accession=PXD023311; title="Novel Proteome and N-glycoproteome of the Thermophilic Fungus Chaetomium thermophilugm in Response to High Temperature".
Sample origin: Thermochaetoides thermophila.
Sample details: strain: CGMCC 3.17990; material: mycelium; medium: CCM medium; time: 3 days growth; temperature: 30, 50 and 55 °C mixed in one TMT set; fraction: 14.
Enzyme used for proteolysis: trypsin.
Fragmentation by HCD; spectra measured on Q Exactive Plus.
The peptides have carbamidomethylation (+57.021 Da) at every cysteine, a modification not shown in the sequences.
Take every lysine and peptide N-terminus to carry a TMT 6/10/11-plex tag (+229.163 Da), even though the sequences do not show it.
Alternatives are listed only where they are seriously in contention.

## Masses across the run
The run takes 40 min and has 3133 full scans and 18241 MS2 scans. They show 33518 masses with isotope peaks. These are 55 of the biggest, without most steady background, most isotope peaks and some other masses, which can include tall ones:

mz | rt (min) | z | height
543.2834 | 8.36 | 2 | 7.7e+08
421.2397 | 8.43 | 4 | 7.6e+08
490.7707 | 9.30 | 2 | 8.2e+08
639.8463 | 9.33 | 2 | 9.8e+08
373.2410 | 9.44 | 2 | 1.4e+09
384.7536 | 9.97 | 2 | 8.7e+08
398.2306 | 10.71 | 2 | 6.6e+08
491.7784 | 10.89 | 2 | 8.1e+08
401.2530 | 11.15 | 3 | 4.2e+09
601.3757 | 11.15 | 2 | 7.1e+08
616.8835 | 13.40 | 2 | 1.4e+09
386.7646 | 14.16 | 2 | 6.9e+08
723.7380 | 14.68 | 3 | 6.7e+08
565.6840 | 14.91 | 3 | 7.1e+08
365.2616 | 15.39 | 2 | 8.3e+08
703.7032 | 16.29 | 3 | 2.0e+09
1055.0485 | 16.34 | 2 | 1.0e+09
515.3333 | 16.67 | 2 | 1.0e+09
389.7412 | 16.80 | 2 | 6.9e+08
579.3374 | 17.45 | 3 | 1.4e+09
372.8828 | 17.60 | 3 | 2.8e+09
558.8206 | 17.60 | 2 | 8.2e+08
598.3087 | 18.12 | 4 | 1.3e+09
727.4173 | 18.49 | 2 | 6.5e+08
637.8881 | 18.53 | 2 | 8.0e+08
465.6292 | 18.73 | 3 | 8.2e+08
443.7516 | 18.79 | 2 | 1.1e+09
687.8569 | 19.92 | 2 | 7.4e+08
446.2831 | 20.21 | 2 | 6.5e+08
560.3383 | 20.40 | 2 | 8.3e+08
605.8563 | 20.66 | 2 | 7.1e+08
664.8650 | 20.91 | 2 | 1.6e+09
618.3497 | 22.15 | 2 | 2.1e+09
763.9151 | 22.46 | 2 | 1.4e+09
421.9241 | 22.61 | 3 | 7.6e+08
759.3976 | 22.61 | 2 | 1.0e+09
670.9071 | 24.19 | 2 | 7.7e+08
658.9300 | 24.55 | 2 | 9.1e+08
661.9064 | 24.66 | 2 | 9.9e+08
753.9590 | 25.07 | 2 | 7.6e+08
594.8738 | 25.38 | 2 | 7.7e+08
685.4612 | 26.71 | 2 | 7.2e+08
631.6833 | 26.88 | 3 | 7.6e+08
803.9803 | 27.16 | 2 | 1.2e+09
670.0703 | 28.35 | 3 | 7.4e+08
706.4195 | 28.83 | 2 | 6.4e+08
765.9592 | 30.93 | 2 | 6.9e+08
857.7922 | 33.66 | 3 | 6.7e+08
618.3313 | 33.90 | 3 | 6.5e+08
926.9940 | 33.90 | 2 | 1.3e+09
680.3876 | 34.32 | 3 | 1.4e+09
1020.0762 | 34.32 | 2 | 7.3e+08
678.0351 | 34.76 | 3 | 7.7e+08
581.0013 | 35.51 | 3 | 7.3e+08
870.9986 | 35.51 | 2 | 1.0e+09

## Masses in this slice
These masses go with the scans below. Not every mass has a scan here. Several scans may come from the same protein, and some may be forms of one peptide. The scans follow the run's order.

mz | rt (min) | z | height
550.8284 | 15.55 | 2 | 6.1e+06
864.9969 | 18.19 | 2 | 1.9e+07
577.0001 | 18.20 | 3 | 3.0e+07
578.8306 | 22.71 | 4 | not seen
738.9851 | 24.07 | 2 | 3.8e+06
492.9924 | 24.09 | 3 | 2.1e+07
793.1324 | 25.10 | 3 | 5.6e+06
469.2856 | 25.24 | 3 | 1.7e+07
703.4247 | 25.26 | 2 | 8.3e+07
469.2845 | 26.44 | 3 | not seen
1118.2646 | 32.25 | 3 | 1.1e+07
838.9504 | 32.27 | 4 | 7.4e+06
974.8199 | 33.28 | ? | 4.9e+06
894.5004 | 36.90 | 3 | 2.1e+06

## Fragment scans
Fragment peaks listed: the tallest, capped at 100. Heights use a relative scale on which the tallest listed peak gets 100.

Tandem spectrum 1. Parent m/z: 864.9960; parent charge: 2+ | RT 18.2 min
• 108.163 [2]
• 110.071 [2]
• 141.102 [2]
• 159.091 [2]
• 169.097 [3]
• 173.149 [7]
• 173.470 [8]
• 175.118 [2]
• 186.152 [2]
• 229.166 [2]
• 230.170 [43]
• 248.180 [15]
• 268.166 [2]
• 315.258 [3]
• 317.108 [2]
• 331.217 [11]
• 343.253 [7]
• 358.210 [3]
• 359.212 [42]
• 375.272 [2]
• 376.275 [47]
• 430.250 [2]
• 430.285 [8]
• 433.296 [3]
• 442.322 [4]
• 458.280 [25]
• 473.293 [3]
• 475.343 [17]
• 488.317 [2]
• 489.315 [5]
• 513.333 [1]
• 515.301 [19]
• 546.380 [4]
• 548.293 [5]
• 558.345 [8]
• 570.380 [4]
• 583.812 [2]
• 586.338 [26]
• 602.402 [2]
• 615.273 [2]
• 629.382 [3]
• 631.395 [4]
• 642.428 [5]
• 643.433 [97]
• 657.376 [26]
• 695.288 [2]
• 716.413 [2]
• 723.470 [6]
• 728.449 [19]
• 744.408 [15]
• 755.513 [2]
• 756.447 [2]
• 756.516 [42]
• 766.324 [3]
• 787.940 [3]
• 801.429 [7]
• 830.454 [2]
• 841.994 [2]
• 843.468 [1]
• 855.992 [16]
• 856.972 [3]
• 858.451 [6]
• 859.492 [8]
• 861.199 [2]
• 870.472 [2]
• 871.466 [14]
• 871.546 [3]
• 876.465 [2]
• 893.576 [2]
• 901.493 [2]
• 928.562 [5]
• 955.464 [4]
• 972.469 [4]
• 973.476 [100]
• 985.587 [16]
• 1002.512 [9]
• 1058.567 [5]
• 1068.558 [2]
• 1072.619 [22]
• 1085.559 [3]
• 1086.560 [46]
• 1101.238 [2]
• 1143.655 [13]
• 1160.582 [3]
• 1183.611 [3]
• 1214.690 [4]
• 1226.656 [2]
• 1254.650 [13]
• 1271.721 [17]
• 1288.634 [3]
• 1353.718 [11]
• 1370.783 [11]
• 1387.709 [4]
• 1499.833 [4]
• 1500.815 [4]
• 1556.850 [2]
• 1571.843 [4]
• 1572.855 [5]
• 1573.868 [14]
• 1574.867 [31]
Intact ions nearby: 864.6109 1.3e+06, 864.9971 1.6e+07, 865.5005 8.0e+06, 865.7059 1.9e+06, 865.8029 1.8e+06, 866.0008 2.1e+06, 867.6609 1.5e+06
Assigned peaks:
y1 +K: 376.275
y2 +V: 475.343
y3 +A: 546.380
y4 +P: 643.433
y5 +I: 756.516
y6 +D: 871.546
y7 +G: 928.562
y8 +G: 985.587
y9 +S: 1072.619
y10 +A: 1143.655
y11 +A: 1214.690
y12 +G: 1271.721
y13 +V: 1370.783
b1 +E: 359.212
b2 +V: 458.280
b3 +G: 515.301
b4 +A: 586.338
b5 +A: 657.376
b6 +S: 744.408
b7 +G: 801.429
b8 +G: 858.451
b9 +D: 973.476
b10 +I: 1086.560
b11 +P: 1183.611
b12 +A: 1254.650
b13 +V: 1353.718
b9-H2O: 955.464
b10-H2O: 1068.558
a1: 331.217
a2: 430.285
a4: 558.345
a5: 629.382
a6: 716.413
a8: 830.454
a10: 1058.567
a12: 1226.656
precursor-H2O++: 855.992
internal PA-CO: 141.102
internal PA: 169.097
internal PAV: 268.166
internal SGGD: 317.108
cleaved tag: 230.170
Call: EVGAASGGDIPAVK 0.99
From: Uncharacterized protein (CTHT_0053060, G0SDU8, Chaetomium thermophilum)

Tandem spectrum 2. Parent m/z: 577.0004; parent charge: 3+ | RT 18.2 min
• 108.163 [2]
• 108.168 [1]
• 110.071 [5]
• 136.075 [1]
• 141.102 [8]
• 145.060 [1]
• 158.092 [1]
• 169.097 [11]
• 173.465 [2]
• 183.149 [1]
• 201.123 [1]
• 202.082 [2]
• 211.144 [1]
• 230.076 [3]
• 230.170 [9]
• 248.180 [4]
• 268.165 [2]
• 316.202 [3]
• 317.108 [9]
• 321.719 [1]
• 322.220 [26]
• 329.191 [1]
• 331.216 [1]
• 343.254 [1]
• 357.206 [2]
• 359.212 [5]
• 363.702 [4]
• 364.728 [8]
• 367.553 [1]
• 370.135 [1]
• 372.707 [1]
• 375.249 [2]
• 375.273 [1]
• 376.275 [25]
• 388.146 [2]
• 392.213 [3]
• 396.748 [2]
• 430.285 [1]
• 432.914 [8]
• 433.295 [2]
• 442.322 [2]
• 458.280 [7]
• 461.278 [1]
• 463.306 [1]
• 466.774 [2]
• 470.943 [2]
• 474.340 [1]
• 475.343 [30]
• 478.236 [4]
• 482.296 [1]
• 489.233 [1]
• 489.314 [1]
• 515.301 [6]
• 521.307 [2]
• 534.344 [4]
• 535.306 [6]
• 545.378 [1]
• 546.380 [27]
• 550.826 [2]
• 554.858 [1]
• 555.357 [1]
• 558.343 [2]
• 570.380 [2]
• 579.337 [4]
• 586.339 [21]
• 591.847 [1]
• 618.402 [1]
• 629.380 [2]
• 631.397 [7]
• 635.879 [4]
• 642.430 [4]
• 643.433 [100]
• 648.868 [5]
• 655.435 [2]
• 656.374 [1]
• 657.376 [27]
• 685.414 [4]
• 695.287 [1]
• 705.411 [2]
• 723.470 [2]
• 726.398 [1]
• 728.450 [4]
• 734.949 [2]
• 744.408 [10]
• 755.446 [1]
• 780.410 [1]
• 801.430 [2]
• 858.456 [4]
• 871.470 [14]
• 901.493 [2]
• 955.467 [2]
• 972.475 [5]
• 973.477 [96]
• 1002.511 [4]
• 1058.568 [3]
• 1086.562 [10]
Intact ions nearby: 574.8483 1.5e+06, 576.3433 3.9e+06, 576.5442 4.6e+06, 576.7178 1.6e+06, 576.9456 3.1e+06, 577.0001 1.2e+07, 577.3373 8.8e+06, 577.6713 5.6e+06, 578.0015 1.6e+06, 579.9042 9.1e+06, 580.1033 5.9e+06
The same neutral mass as scan 1, at another charge and at about the same time. Shared peaks include scan 1's b7, b8, b9, b10, y1, y2, y3 and y4.
Assigned peaks:
y1 +K: 376.275
y2 +V: 475.343
y3 +A: 546.380
y4 +P: 643.433
y4++: 322.220
b1 +E: 359.212
b2 +V: 458.280
b3 +G: 515.301
b4 +A: 586.339
b5 +A: 657.376
b6 +S: 744.408
b7 +G: 801.430
b8 +G: 858.456
b9 +D: 973.477
b10 +I: 1086.562
b6-H2O: 726.398
b9-H2O: 955.467
a1: 331.216
a2: 430.285
a4: 558.343
a5: 629.380
a10: 1058.568
internal PA-CO: 141.102
internal SG: 145.060
internal PA: 169.097
internal IP-CO: 183.149
internal SGG: 202.082
internal IP: 211.144
internal GGD: 230.076
internal PAV: 268.165
internal SGGD: 317.108
cleaved tag: 230.170
Call: EVGAASGGDIPAVK 0.99
From: Uncharacterized protein (CTHT_0053060, G0SDU8, Chaetomium thermophilum)

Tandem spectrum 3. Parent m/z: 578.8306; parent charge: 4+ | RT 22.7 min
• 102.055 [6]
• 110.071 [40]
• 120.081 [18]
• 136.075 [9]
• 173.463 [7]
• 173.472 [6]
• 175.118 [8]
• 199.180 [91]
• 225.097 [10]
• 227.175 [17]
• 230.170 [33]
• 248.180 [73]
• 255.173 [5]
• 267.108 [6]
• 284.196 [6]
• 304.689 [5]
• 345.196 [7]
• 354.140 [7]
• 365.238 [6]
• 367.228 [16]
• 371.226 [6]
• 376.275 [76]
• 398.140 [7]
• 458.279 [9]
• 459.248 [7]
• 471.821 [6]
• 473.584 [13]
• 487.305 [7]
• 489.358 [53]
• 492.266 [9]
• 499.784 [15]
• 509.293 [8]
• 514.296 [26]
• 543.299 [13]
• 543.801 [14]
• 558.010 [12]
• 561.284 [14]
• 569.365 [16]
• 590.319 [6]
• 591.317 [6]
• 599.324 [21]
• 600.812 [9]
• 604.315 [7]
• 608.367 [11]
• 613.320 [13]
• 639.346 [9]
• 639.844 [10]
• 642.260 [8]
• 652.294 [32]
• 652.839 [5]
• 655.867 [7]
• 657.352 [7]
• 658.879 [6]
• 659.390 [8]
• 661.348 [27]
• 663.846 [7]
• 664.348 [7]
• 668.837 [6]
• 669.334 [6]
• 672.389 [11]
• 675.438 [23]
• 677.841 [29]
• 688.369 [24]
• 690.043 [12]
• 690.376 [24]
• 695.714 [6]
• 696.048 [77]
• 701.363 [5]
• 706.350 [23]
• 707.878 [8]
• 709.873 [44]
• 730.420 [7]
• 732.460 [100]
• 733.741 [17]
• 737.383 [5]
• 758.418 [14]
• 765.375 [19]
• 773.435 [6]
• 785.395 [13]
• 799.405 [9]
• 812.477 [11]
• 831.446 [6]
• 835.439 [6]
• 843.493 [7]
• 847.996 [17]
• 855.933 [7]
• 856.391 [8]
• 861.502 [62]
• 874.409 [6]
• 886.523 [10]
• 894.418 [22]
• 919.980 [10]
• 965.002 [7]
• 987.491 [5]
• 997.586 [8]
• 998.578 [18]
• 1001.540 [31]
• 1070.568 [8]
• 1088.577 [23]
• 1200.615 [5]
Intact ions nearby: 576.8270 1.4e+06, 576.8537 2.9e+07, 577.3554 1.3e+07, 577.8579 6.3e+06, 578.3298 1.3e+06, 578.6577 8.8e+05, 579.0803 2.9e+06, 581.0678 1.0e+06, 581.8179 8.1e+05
Assigned peaks:
y1 +K: 376.275
y2 +I: 489.358
y3 +W: 675.438
y4 +G: 732.460
y5 +E: 861.502
y6++ +H: 499.784
y7++ +S: 543.299
y8 +D: 1200.615
y8++: 600.812
y9++ +L: 657.352
y10++ +T: 707.878
y5-H2O: 843.493
y15-H2O++: 919.980
internal IGL: 284.196
internal SHE: 354.140
internal IGLS: 371.226
imm. E: 102.055
imm. H: 110.071
cleaved tag: 230.170
y7++ isotope: 543.801
Call: LIGLSANTLDSHEGWIK 0.99
From: Putative mitochondrial peroxiredoxin prx1 protein (CTHT_0047710, G0SAT5, Chaetomium thermophilum)

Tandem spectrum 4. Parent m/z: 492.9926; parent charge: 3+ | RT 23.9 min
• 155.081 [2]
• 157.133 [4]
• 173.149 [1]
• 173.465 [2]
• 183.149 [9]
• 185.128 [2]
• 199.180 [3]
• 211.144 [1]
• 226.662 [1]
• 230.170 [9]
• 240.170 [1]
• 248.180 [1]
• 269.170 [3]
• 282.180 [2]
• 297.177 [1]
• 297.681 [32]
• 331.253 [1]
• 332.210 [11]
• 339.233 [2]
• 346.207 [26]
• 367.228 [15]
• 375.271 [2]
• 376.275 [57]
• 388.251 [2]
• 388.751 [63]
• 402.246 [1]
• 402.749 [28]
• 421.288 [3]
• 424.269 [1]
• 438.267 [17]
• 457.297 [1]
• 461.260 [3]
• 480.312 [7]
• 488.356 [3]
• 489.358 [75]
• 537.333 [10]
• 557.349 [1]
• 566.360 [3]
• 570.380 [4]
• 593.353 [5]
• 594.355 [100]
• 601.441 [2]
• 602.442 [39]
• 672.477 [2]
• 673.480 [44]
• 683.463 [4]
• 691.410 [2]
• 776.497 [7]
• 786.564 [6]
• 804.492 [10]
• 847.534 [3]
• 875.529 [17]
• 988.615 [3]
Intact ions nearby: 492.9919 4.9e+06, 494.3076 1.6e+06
Assigned peaks:
y1 +K: 376.275
y2 +L: 489.358
y3 +L: 602.442
y4 +A: 673.480
y5 +I: 786.564
b1 +H: 367.228
b2 +L: 480.312
b3 +G: 537.333
b3++: 269.170
b4 +G: 594.355
b4++: 297.681
b5 +P: 691.410
b5++: 346.207
b6 +I: 804.492
b6++: 402.749
b7 +A: 875.529
b7++: 438.267
b8 +L: 988.615
a1: 339.233
a4: 566.360
a6: 776.497
a7: 847.534
internal GP: 155.081
internal IA-CO: 157.133
internal PI-CO: 183.149
internal IA: 185.128
internal PI: 211.144
internal PIA: 282.180
cleaved tag: 230.170
Call: HLGGPIALLK 0.99
From: Acyl-CoA dehydrogenase-like protein (CTHT_0063350, G0SED4, Chaetomium thermophilum)

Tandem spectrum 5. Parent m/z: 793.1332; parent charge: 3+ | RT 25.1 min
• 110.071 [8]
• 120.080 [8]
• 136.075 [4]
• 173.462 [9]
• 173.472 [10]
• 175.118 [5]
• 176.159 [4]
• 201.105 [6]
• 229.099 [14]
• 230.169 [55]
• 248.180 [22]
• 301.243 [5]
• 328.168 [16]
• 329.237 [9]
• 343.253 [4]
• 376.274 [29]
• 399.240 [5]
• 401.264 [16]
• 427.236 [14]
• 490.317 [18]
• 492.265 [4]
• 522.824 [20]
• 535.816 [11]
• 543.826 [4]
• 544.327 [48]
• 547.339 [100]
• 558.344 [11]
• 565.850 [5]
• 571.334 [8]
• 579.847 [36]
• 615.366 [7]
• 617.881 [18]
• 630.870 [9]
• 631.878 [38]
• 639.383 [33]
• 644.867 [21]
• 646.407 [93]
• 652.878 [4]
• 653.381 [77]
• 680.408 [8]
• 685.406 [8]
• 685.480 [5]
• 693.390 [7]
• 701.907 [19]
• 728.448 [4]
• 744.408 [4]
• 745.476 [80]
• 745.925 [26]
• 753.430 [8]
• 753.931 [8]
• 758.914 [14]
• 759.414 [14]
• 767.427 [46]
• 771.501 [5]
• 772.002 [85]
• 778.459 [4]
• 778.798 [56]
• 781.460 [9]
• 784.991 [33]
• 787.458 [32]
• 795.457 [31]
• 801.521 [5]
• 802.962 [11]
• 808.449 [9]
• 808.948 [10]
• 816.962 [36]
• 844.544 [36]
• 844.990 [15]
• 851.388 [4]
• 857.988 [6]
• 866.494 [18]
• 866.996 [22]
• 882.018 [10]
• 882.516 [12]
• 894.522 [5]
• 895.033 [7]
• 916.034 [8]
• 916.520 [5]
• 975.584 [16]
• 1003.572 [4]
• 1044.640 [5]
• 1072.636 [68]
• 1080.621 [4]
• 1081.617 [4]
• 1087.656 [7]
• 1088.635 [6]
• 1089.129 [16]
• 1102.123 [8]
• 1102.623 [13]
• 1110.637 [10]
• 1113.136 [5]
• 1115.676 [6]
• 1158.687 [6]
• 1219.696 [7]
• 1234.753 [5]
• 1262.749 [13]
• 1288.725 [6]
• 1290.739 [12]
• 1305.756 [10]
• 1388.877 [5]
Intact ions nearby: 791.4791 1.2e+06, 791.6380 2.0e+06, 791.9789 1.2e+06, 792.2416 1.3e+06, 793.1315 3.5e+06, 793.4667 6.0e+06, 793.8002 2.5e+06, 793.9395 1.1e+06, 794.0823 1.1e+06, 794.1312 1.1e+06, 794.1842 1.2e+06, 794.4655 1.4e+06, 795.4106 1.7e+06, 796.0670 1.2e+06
Assigned peaks: no ion series assigned
Call: unknown

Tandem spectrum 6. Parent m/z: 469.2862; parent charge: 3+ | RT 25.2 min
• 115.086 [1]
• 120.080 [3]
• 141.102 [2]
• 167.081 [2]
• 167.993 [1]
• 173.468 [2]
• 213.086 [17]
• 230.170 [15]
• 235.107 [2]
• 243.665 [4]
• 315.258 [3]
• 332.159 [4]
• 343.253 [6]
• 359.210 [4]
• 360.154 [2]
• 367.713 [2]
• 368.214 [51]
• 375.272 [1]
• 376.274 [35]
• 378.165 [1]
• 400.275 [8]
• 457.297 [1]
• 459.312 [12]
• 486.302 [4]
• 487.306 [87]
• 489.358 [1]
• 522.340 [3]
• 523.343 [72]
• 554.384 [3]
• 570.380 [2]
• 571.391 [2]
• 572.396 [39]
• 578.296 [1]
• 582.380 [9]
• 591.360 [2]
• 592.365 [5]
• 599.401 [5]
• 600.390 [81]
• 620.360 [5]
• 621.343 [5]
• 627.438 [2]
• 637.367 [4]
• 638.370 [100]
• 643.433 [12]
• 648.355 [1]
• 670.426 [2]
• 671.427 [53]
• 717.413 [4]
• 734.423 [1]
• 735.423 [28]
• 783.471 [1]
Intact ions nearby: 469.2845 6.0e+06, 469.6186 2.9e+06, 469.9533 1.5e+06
Assigned peaks:
y1 +K: 376.274
y2 +F: 523.343
y3 +N(+0.98): 638.370
y4 +P: 735.423
y4++: 368.214
b1 +L: 343.253
b2 +G: 400.275
b3 +S: 487.306
b4 +I: 600.390
b5 +A: 671.427
y3-H2O: 620.360
y3-NH3: 621.343
y4-H2O: 717.413
b4-H2O: 582.380
a1: 315.258
a3: 459.312
a4: 572.396
a5: 643.433
internal PN(+0.98): 213.086
internal PN(+0.98)F: 360.154
imm. F: 120.080
cleaved tag: 230.170
Call: LGSIAPN(+0.98)FK 0.99
From: Putative mitochondrial peroxiredoxin prx1 protein (CTHT_0047710, G0SAT5, Chaetomium thermophilum)

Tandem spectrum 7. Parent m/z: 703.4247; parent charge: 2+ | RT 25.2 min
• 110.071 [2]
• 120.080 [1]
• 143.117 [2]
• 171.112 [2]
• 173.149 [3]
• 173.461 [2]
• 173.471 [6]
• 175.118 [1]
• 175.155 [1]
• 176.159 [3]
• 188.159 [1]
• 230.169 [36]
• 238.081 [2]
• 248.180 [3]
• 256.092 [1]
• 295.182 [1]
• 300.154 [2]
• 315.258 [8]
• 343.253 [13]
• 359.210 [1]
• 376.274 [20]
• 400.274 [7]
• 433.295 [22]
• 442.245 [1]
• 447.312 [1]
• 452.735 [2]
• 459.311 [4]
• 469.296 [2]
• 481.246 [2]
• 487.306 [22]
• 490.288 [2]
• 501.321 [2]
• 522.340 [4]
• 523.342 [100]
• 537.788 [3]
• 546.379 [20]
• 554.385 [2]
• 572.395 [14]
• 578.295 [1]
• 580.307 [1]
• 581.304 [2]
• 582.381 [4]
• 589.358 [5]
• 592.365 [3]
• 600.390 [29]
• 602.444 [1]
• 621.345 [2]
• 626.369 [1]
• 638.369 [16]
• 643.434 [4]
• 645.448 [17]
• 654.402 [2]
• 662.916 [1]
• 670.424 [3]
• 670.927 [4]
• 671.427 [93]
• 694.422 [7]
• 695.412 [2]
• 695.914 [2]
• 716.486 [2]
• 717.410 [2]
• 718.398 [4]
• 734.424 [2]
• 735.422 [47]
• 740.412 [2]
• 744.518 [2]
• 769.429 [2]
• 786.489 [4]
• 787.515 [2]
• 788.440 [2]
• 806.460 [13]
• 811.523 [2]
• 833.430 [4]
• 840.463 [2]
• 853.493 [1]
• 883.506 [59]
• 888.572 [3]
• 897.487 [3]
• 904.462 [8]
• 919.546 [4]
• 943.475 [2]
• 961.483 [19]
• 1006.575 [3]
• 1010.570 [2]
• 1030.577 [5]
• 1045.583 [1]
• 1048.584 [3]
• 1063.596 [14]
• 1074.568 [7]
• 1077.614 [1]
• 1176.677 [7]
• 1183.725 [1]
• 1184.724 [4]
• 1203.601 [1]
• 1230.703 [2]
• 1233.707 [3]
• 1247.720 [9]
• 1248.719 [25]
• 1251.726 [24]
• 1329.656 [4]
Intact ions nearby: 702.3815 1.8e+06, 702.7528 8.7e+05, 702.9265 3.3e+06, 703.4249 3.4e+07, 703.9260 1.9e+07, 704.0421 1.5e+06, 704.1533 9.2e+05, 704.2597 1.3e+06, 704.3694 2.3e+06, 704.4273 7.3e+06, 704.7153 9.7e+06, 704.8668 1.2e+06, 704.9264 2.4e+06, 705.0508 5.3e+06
The same neutral mass as scan 6, at another charge and at about the same time. Shared peaks include that scan's b2, b3, b4, b5, y1, y2, y3 and y4.
Assigned peaks:
y1 +K: 376.274
y2 +F: 523.342
y3 +N(+0.98): 638.369
y4 +P: 735.422
y5 +A: 806.460
y6 +I: 919.546
y7 +S: 1006.575
y8 +G: 1063.596
b1 +L: 343.253
b2 +G: 400.274
b3 +S: 487.306
b4 +I: 600.390
b5 +A: 671.427
b7 +PN(+0.98): 883.506
b8 +F: 1030.577
y3-NH3: 621.345
y4-H2O: 717.410
y4-NH3: 718.398
y8-H2O: 1045.583
b3-H2O: 469.296
b4-H2O: 582.381
a1: 315.258
a3: 459.311
a4: 572.395
a5: 643.434
precursor-H2O++: 694.422
imm. F: 120.080
cleaved tag: 230.169
Call: LGSIAPN(+0.98)FK 0.99
From: Putative mitochondrial peroxiredoxin prx1 protein (CTHT_0047710, G0SAT5, Chaetomium thermophilum)

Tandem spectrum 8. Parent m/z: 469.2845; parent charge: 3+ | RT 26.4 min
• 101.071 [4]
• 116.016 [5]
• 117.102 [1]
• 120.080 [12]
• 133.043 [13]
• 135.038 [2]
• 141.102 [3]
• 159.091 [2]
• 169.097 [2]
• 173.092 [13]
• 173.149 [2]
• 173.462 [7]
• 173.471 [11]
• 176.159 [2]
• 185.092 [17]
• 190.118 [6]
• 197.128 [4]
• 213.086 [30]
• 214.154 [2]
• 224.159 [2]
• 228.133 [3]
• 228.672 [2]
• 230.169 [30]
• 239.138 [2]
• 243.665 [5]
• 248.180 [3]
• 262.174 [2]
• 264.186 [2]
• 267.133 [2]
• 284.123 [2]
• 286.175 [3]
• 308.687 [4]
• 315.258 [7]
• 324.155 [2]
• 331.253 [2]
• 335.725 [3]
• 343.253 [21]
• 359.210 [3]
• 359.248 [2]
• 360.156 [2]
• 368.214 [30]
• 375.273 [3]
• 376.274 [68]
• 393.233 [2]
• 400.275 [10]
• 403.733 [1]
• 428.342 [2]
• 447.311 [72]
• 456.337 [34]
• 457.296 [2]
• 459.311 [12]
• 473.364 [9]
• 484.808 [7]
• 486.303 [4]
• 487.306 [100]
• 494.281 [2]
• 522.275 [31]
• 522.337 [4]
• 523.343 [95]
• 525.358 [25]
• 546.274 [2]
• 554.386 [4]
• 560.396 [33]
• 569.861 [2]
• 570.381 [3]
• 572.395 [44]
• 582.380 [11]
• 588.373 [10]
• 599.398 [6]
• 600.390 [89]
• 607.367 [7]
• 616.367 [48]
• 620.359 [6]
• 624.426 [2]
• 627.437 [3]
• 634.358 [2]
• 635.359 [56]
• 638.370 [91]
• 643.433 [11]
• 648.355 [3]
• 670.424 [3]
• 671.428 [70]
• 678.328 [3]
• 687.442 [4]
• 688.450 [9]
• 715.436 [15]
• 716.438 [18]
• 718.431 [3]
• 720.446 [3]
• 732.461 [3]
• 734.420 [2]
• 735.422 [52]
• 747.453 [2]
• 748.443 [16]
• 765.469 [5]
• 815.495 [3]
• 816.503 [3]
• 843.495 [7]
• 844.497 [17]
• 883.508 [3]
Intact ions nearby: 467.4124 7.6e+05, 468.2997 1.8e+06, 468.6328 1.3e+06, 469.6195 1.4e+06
The same neutral mass as scan 7, in a different charge state. Shared peaks include that scan's b3, b4, b5, b7, y1, y2, y3 and y4.
Assigned peaks:
y1 +K: 376.274
y2 +F: 523.343
y2++: 262.174
y3 +N(+0.98): 638.370
y4 +P: 735.422
y4++: 368.214
y5++ +A: 403.733
b1 +L: 343.253
b2 +G: 400.275
b3 +S: 487.306
b4 +I: 600.390
b5 +A: 671.428
b7 +PN(+0.98): 883.508
y1-NH3: 359.248
y3-H2O: 620.359
b4-H2O: 582.380
a1: 315.258
a3: 459.311
a4: 572.395
a5: 643.433
internal AP-CO: 141.102
internal AP: 169.097
internal PN(+0.98)-CO: 185.092
internal PN(+0.98): 213.086
internal APN(+0.98): 284.123
internal PN(+0.98)F: 360.156
imm. F: 120.080
cleaved tag: 230.169
Call: LGSIAPN(+0.98)FK 0.99
From: Putative mitochondrial peroxiredoxin prx1 protein (CTHT_0047710, G0SAT5, Chaetomium thermophilum)

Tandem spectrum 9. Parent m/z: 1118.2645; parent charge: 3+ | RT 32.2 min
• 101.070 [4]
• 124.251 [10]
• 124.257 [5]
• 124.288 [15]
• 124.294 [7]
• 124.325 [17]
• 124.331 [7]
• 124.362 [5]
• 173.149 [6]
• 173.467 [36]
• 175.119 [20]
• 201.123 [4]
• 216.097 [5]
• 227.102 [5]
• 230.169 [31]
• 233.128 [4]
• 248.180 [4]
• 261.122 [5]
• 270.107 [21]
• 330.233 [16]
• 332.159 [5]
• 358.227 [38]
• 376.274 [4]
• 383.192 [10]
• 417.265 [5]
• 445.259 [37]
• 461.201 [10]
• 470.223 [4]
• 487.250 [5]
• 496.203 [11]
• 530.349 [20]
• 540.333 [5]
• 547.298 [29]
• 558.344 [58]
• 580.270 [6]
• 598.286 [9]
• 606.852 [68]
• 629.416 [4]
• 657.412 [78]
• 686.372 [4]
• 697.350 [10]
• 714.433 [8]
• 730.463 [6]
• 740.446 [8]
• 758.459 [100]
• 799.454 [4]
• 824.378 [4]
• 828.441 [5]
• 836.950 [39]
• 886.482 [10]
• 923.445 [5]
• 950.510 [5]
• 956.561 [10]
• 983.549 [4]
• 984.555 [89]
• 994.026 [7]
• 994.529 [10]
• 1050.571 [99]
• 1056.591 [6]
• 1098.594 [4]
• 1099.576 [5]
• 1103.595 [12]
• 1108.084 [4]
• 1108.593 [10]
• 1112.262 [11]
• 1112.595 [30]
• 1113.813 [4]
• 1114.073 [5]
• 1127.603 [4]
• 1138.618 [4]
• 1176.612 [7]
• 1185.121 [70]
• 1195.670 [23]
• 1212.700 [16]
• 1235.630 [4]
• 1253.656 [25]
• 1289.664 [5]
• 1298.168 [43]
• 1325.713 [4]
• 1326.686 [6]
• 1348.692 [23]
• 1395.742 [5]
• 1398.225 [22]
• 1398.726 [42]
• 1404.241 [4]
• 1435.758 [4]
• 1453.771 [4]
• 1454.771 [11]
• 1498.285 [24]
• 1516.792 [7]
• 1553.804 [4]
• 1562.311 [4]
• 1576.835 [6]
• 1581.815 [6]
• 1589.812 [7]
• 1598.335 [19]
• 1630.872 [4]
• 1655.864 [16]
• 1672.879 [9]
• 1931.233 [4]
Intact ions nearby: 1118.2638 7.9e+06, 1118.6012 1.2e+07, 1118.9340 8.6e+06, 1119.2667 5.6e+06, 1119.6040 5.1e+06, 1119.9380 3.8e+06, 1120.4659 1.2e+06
Assigned peaks:
y1 +R: 175.119
y4 +PQF: 547.298
y9: 1212.700
y9++: 606.852
y13: 1672.879
y13++: 836.950
y14++ +V: 886.482
y15++ +Q: 950.510
y16++ +S: 994.026
y17++ +L: 1050.571
y18++ +D: 1108.084
y20++ +PG: 1185.121
y22++ +PE: 1298.168
y23++ +T: 1348.692
y24++ +V: 1398.225
y25++ +I: 1454.771
y26++ +S: 1498.285
b1 +Q: 358.227
b2 +S: 445.259
b3 +I: 558.344
b4 +V: 657.412
b5 +T: 758.459
b7 +PE: 984.555
b9 +PG: 1138.618
b10 +D: 1253.656
b12 +LS: 1453.771
b13 +Q: 1581.815
y5-NH3: 686.372
y6-NH3: 799.454
y9-NH3: 1195.670
y11-NH3: 1395.742
y13-NH3: 1655.864
y13-NH3++: 828.441
y18-NH3++: 1099.576
y20-NH3++: 1176.612
y22-NH3++: 1289.664
b3-H2O: 540.333
b5-H2O: 740.446
b12-H2O: 1435.758
a1: 330.233
a2: 417.265
a3: 530.349
a4: 629.416
a5: 730.463
a7: 956.561
precursor-H2O+++: 1112.262
precursor-NH3+++: 1112.595
internal SI: 201.123
internal SQ: 216.097
internal PE: 227.102
internal PY-CO: 233.128
internal PY: 261.122
internal PGD: 270.107
internal PYA: 332.159
internal PGDL: 383.192
internal PYAE: 461.201
internal PGDLS: 470.223
internal PEPGD: 496.203
internal PGDLSQ: 598.286
imm. Q: 101.070
cleaved tag: 230.169
y16++ isotope: 994.529
y24++ isotope: 1398.726
Call: QSIVTPEPGDLSQVPYAEPLWLRPQFR 0.99
From: Acyl-CoA dehydrogenase-like protein (CTHT_0063350, G0SED4, Chaetomium thermophilum)

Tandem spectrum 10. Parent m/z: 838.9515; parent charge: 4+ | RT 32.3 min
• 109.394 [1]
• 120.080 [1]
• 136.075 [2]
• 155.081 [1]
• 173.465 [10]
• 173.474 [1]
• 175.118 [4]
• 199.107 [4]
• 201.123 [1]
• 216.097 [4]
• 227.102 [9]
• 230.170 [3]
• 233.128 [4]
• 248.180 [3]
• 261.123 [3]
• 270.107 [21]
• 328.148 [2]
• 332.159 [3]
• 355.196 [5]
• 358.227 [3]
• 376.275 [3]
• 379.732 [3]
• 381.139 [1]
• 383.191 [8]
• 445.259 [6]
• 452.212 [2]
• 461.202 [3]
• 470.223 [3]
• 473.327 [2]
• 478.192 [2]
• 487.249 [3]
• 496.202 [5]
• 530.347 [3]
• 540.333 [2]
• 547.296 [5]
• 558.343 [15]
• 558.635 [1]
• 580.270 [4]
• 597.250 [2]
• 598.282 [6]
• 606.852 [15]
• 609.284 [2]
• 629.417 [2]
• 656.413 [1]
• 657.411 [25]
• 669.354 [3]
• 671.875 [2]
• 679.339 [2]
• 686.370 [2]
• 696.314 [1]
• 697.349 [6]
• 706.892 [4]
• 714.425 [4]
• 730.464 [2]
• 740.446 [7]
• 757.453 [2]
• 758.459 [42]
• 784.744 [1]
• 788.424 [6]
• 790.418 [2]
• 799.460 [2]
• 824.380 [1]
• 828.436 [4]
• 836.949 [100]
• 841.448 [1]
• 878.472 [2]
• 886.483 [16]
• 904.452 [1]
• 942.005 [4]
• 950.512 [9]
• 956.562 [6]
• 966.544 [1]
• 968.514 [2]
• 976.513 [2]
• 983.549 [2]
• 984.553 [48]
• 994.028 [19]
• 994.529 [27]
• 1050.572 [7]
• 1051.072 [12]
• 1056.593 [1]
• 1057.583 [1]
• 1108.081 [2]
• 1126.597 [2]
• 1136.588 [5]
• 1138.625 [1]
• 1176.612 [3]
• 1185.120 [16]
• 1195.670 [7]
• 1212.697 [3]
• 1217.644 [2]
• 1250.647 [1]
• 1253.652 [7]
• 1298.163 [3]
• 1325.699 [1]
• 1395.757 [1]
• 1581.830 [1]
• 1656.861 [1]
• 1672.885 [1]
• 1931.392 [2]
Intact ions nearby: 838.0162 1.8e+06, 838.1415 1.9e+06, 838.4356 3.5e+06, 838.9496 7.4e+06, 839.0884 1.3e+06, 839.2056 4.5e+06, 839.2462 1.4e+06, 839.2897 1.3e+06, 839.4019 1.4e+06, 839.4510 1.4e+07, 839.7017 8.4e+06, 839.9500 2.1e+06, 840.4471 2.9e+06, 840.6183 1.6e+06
Same neutral mass as scan 9, at another charge and at about the same time. Recurring here: scan 9's y13++, y14++, y15++, y16++, y17++, y18++, y20++ and y22++.
Assigned peaks:
y1 +R: 175.118
y4 +PQF: 547.296
y9: 1212.697
y9++: 606.852
y11++ +AE: 706.892
y12++ +Y: 788.424
y13 +P: 1672.885
y13++: 836.949
y14++ +V: 886.483
y15++ +Q: 950.512
y16++ +S: 994.028
y17++ +L: 1050.572
y18++ +D: 1108.081
y19++ +G: 1136.588
y20++ +P: 1185.120
y20+++: 790.418
y22++ +PE: 1298.163
b1 +Q: 358.227
b2 +S: 445.259
b3 +I: 558.343
b4 +V: 657.411
b5 +T: 758.459
b7 +PE: 984.553
b9 +PG: 1138.625
b10 +D: 1253.652
b13 +LSQ: 1581.830
y5-NH3: 686.370
y6-NH3: 799.460
y9-NH3: 1195.670
y11-NH3: 1395.757
y13-NH3++: 828.436
y15-NH3++: 942.005
y20-NH3++: 1176.612
b3-H2O: 540.333
b5-H2O: 740.446
b7-H2O: 966.544
a3: 530.347
a4: 629.417
a5: 730.464
a7: 956.562
internal PG: 155.081
internal TP: 199.107
internal SI: 201.123
internal SQ: 216.097
internal PE: 227.102
internal PY-CO: 233.128
internal PY: 261.123
internal PGD: 270.107
internal TPE: 328.148
internal PYA: 332.159
internal PGDL: 383.191
internal PYAE: 461.202
internal PGDLS: 470.223
internal PEPGD: 496.202
internal PGDLSQ: 598.282
internal PEPGDL: 609.284
imm. F: 120.080
imm. Y: 136.075
cleaved tag: 230.170
y16++ isotope: 994.529
y17++ isotope: 1051.072
Call: QSIVTPEPGDLSQVPYAEPLWLRPQFR 0.99
From: Acyl-CoA dehydrogenase-like protein (CTHT_0063350, G0SED4, Chaetomium thermophilum)

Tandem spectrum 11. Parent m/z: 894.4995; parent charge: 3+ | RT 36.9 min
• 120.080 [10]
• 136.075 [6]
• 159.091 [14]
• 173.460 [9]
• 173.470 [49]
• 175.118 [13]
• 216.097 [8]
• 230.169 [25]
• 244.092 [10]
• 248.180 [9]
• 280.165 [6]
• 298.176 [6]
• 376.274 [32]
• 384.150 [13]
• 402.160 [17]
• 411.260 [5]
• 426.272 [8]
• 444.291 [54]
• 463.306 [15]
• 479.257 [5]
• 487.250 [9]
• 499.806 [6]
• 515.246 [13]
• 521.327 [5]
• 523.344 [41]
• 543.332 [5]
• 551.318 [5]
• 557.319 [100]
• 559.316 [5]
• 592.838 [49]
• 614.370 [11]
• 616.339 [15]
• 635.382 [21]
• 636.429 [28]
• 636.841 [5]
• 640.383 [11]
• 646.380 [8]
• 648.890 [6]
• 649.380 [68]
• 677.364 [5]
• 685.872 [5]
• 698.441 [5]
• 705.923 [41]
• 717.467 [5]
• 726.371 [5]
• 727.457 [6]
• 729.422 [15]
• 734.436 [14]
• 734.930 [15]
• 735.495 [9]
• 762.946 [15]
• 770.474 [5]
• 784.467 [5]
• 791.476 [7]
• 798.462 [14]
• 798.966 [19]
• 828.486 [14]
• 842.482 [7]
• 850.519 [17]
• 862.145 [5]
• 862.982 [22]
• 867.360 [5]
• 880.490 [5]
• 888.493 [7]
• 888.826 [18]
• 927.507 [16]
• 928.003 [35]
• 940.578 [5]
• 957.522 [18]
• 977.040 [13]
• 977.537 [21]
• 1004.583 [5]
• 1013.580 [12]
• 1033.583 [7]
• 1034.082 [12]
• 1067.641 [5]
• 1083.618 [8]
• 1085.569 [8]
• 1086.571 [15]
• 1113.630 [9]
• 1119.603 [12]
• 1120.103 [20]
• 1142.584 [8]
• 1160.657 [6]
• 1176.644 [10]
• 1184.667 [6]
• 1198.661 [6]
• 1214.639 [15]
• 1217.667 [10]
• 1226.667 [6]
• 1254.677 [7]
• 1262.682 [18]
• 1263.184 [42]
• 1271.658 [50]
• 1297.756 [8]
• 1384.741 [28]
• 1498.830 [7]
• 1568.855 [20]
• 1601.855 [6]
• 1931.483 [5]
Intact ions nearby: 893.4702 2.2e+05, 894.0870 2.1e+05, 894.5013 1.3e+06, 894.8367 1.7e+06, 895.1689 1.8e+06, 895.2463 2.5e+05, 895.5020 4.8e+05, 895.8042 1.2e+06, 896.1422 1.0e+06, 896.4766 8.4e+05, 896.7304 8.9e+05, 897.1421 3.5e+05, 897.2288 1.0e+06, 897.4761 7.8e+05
Assigned peaks:
y1 +R: 175.118
y4 +LGV: 444.291
y5 +D: 559.316
y5++: 280.165
y6 +G: 616.339
y7 +L: 729.422
y8 +V: 828.486
y9 +E: 957.522
y10 +E: 1086.571
y12 +GA: 1214.639
y13 +G: 1271.658
y14 +L: 1384.741
y16 +AI: 1568.855
b3++ +TYK: 426.272
b4++ +F: 499.806
b5 +D: 1113.630
b5++: 557.319
b6 +A: 1184.667
b6++: 592.838
b7 +I: 1297.756
b7++: 649.380
b8++ +L: 705.923
b9++ +G: 734.436
b10++ +G: 762.946
b11++ +A: 798.462
b12++ +E: 862.982
b13++ +E: 927.507
b14++ +V: 977.040
b15++ +L: 1033.583
b17++ +GD: 1119.603
b7-H2O++: 640.383
precursor-H2O+++: 888.493
precursor-NH3+++: 888.826
internal YK: 521.327
imm. F: 120.080
imm. Y: 136.075
cleaved tag: 230.169
b11++ isotope: 798.966
b13++ isotope: 928.003
b14++ isotope: 977.537
b15++ isotope: 1034.082
b17++ isotope: 1120.103
Call: TYKFDAILGGAEEVLGDLGVR 0.99
From: Acyl-CoA dehydrogenase-like protein (CTHT_0063350, G0SED4, Chaetomium thermophilum)

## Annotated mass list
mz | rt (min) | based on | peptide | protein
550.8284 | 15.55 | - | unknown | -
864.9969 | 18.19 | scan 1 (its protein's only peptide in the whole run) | EVGAASGGDIPAVK | Uncharacterized protein (G0SDU8) (rests on one peptide)
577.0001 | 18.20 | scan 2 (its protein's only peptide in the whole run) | EVGAASGGDIPAVK | Uncharacterized protein (G0SDU8) (rests on one peptide)
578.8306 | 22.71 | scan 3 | LIGLSANTLDSHEGWIK | Putative mitochondrial peroxiredoxin prx1 protein (G0SAT5)
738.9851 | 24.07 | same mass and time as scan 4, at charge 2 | HLGGPIALLK | Acyl-CoA dehydrogenase-like protein (G0SED4)
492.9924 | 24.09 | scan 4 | HLGGPIALLK | Acyl-CoA dehydrogenase-like protein (G0SED4)
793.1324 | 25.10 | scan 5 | unknown | -
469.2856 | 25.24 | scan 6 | LGSIAPN(+0.98)FK | Putative mitochondrial peroxiredoxin prx1 protein (G0SAT5)
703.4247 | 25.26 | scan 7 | LGSIAPN(+0.98)FK | Putative mitochondrial peroxiredoxin prx1 protein (G0SAT5)
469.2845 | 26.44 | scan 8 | LGSIAPN(+0.98)FK | Putative mitochondrial peroxiredoxin prx1 protein (G0SAT5)
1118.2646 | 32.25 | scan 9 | QSIVTPEPGDLSQVPYAEPLWLRPQFR | Acyl-CoA dehydrogenase-like protein (G0SED4)
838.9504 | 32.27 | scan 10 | QSIVTPEPGDLSQVPYAEPLWLRPQFR | Acyl-CoA dehydrogenase-like protein (G0SED4)
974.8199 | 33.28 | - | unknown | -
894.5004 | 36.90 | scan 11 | TYKFDAILGGAEEVLGDLGVR | Acyl-CoA dehydrogenase-like protein (G0SED4)

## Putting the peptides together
- Scans 3, 6, 7 and 8: 2 peptides of Putative mitochondrial peroxiredoxin prx1 protein (CTHT_0047710, G0SAT5, Chaetomium thermophilum). These scans cover residues 12-20 and 73-89 of its 225 residues.
- Scans 4, 9, 10 and 11: 3 peptides of Acyl-CoA dehydrogenase-like protein (CTHT_0063350, G0SED4, Chaetomium thermophilum). These scans cover residues 88-114, 440-449 and 487-507 of its 519 residues.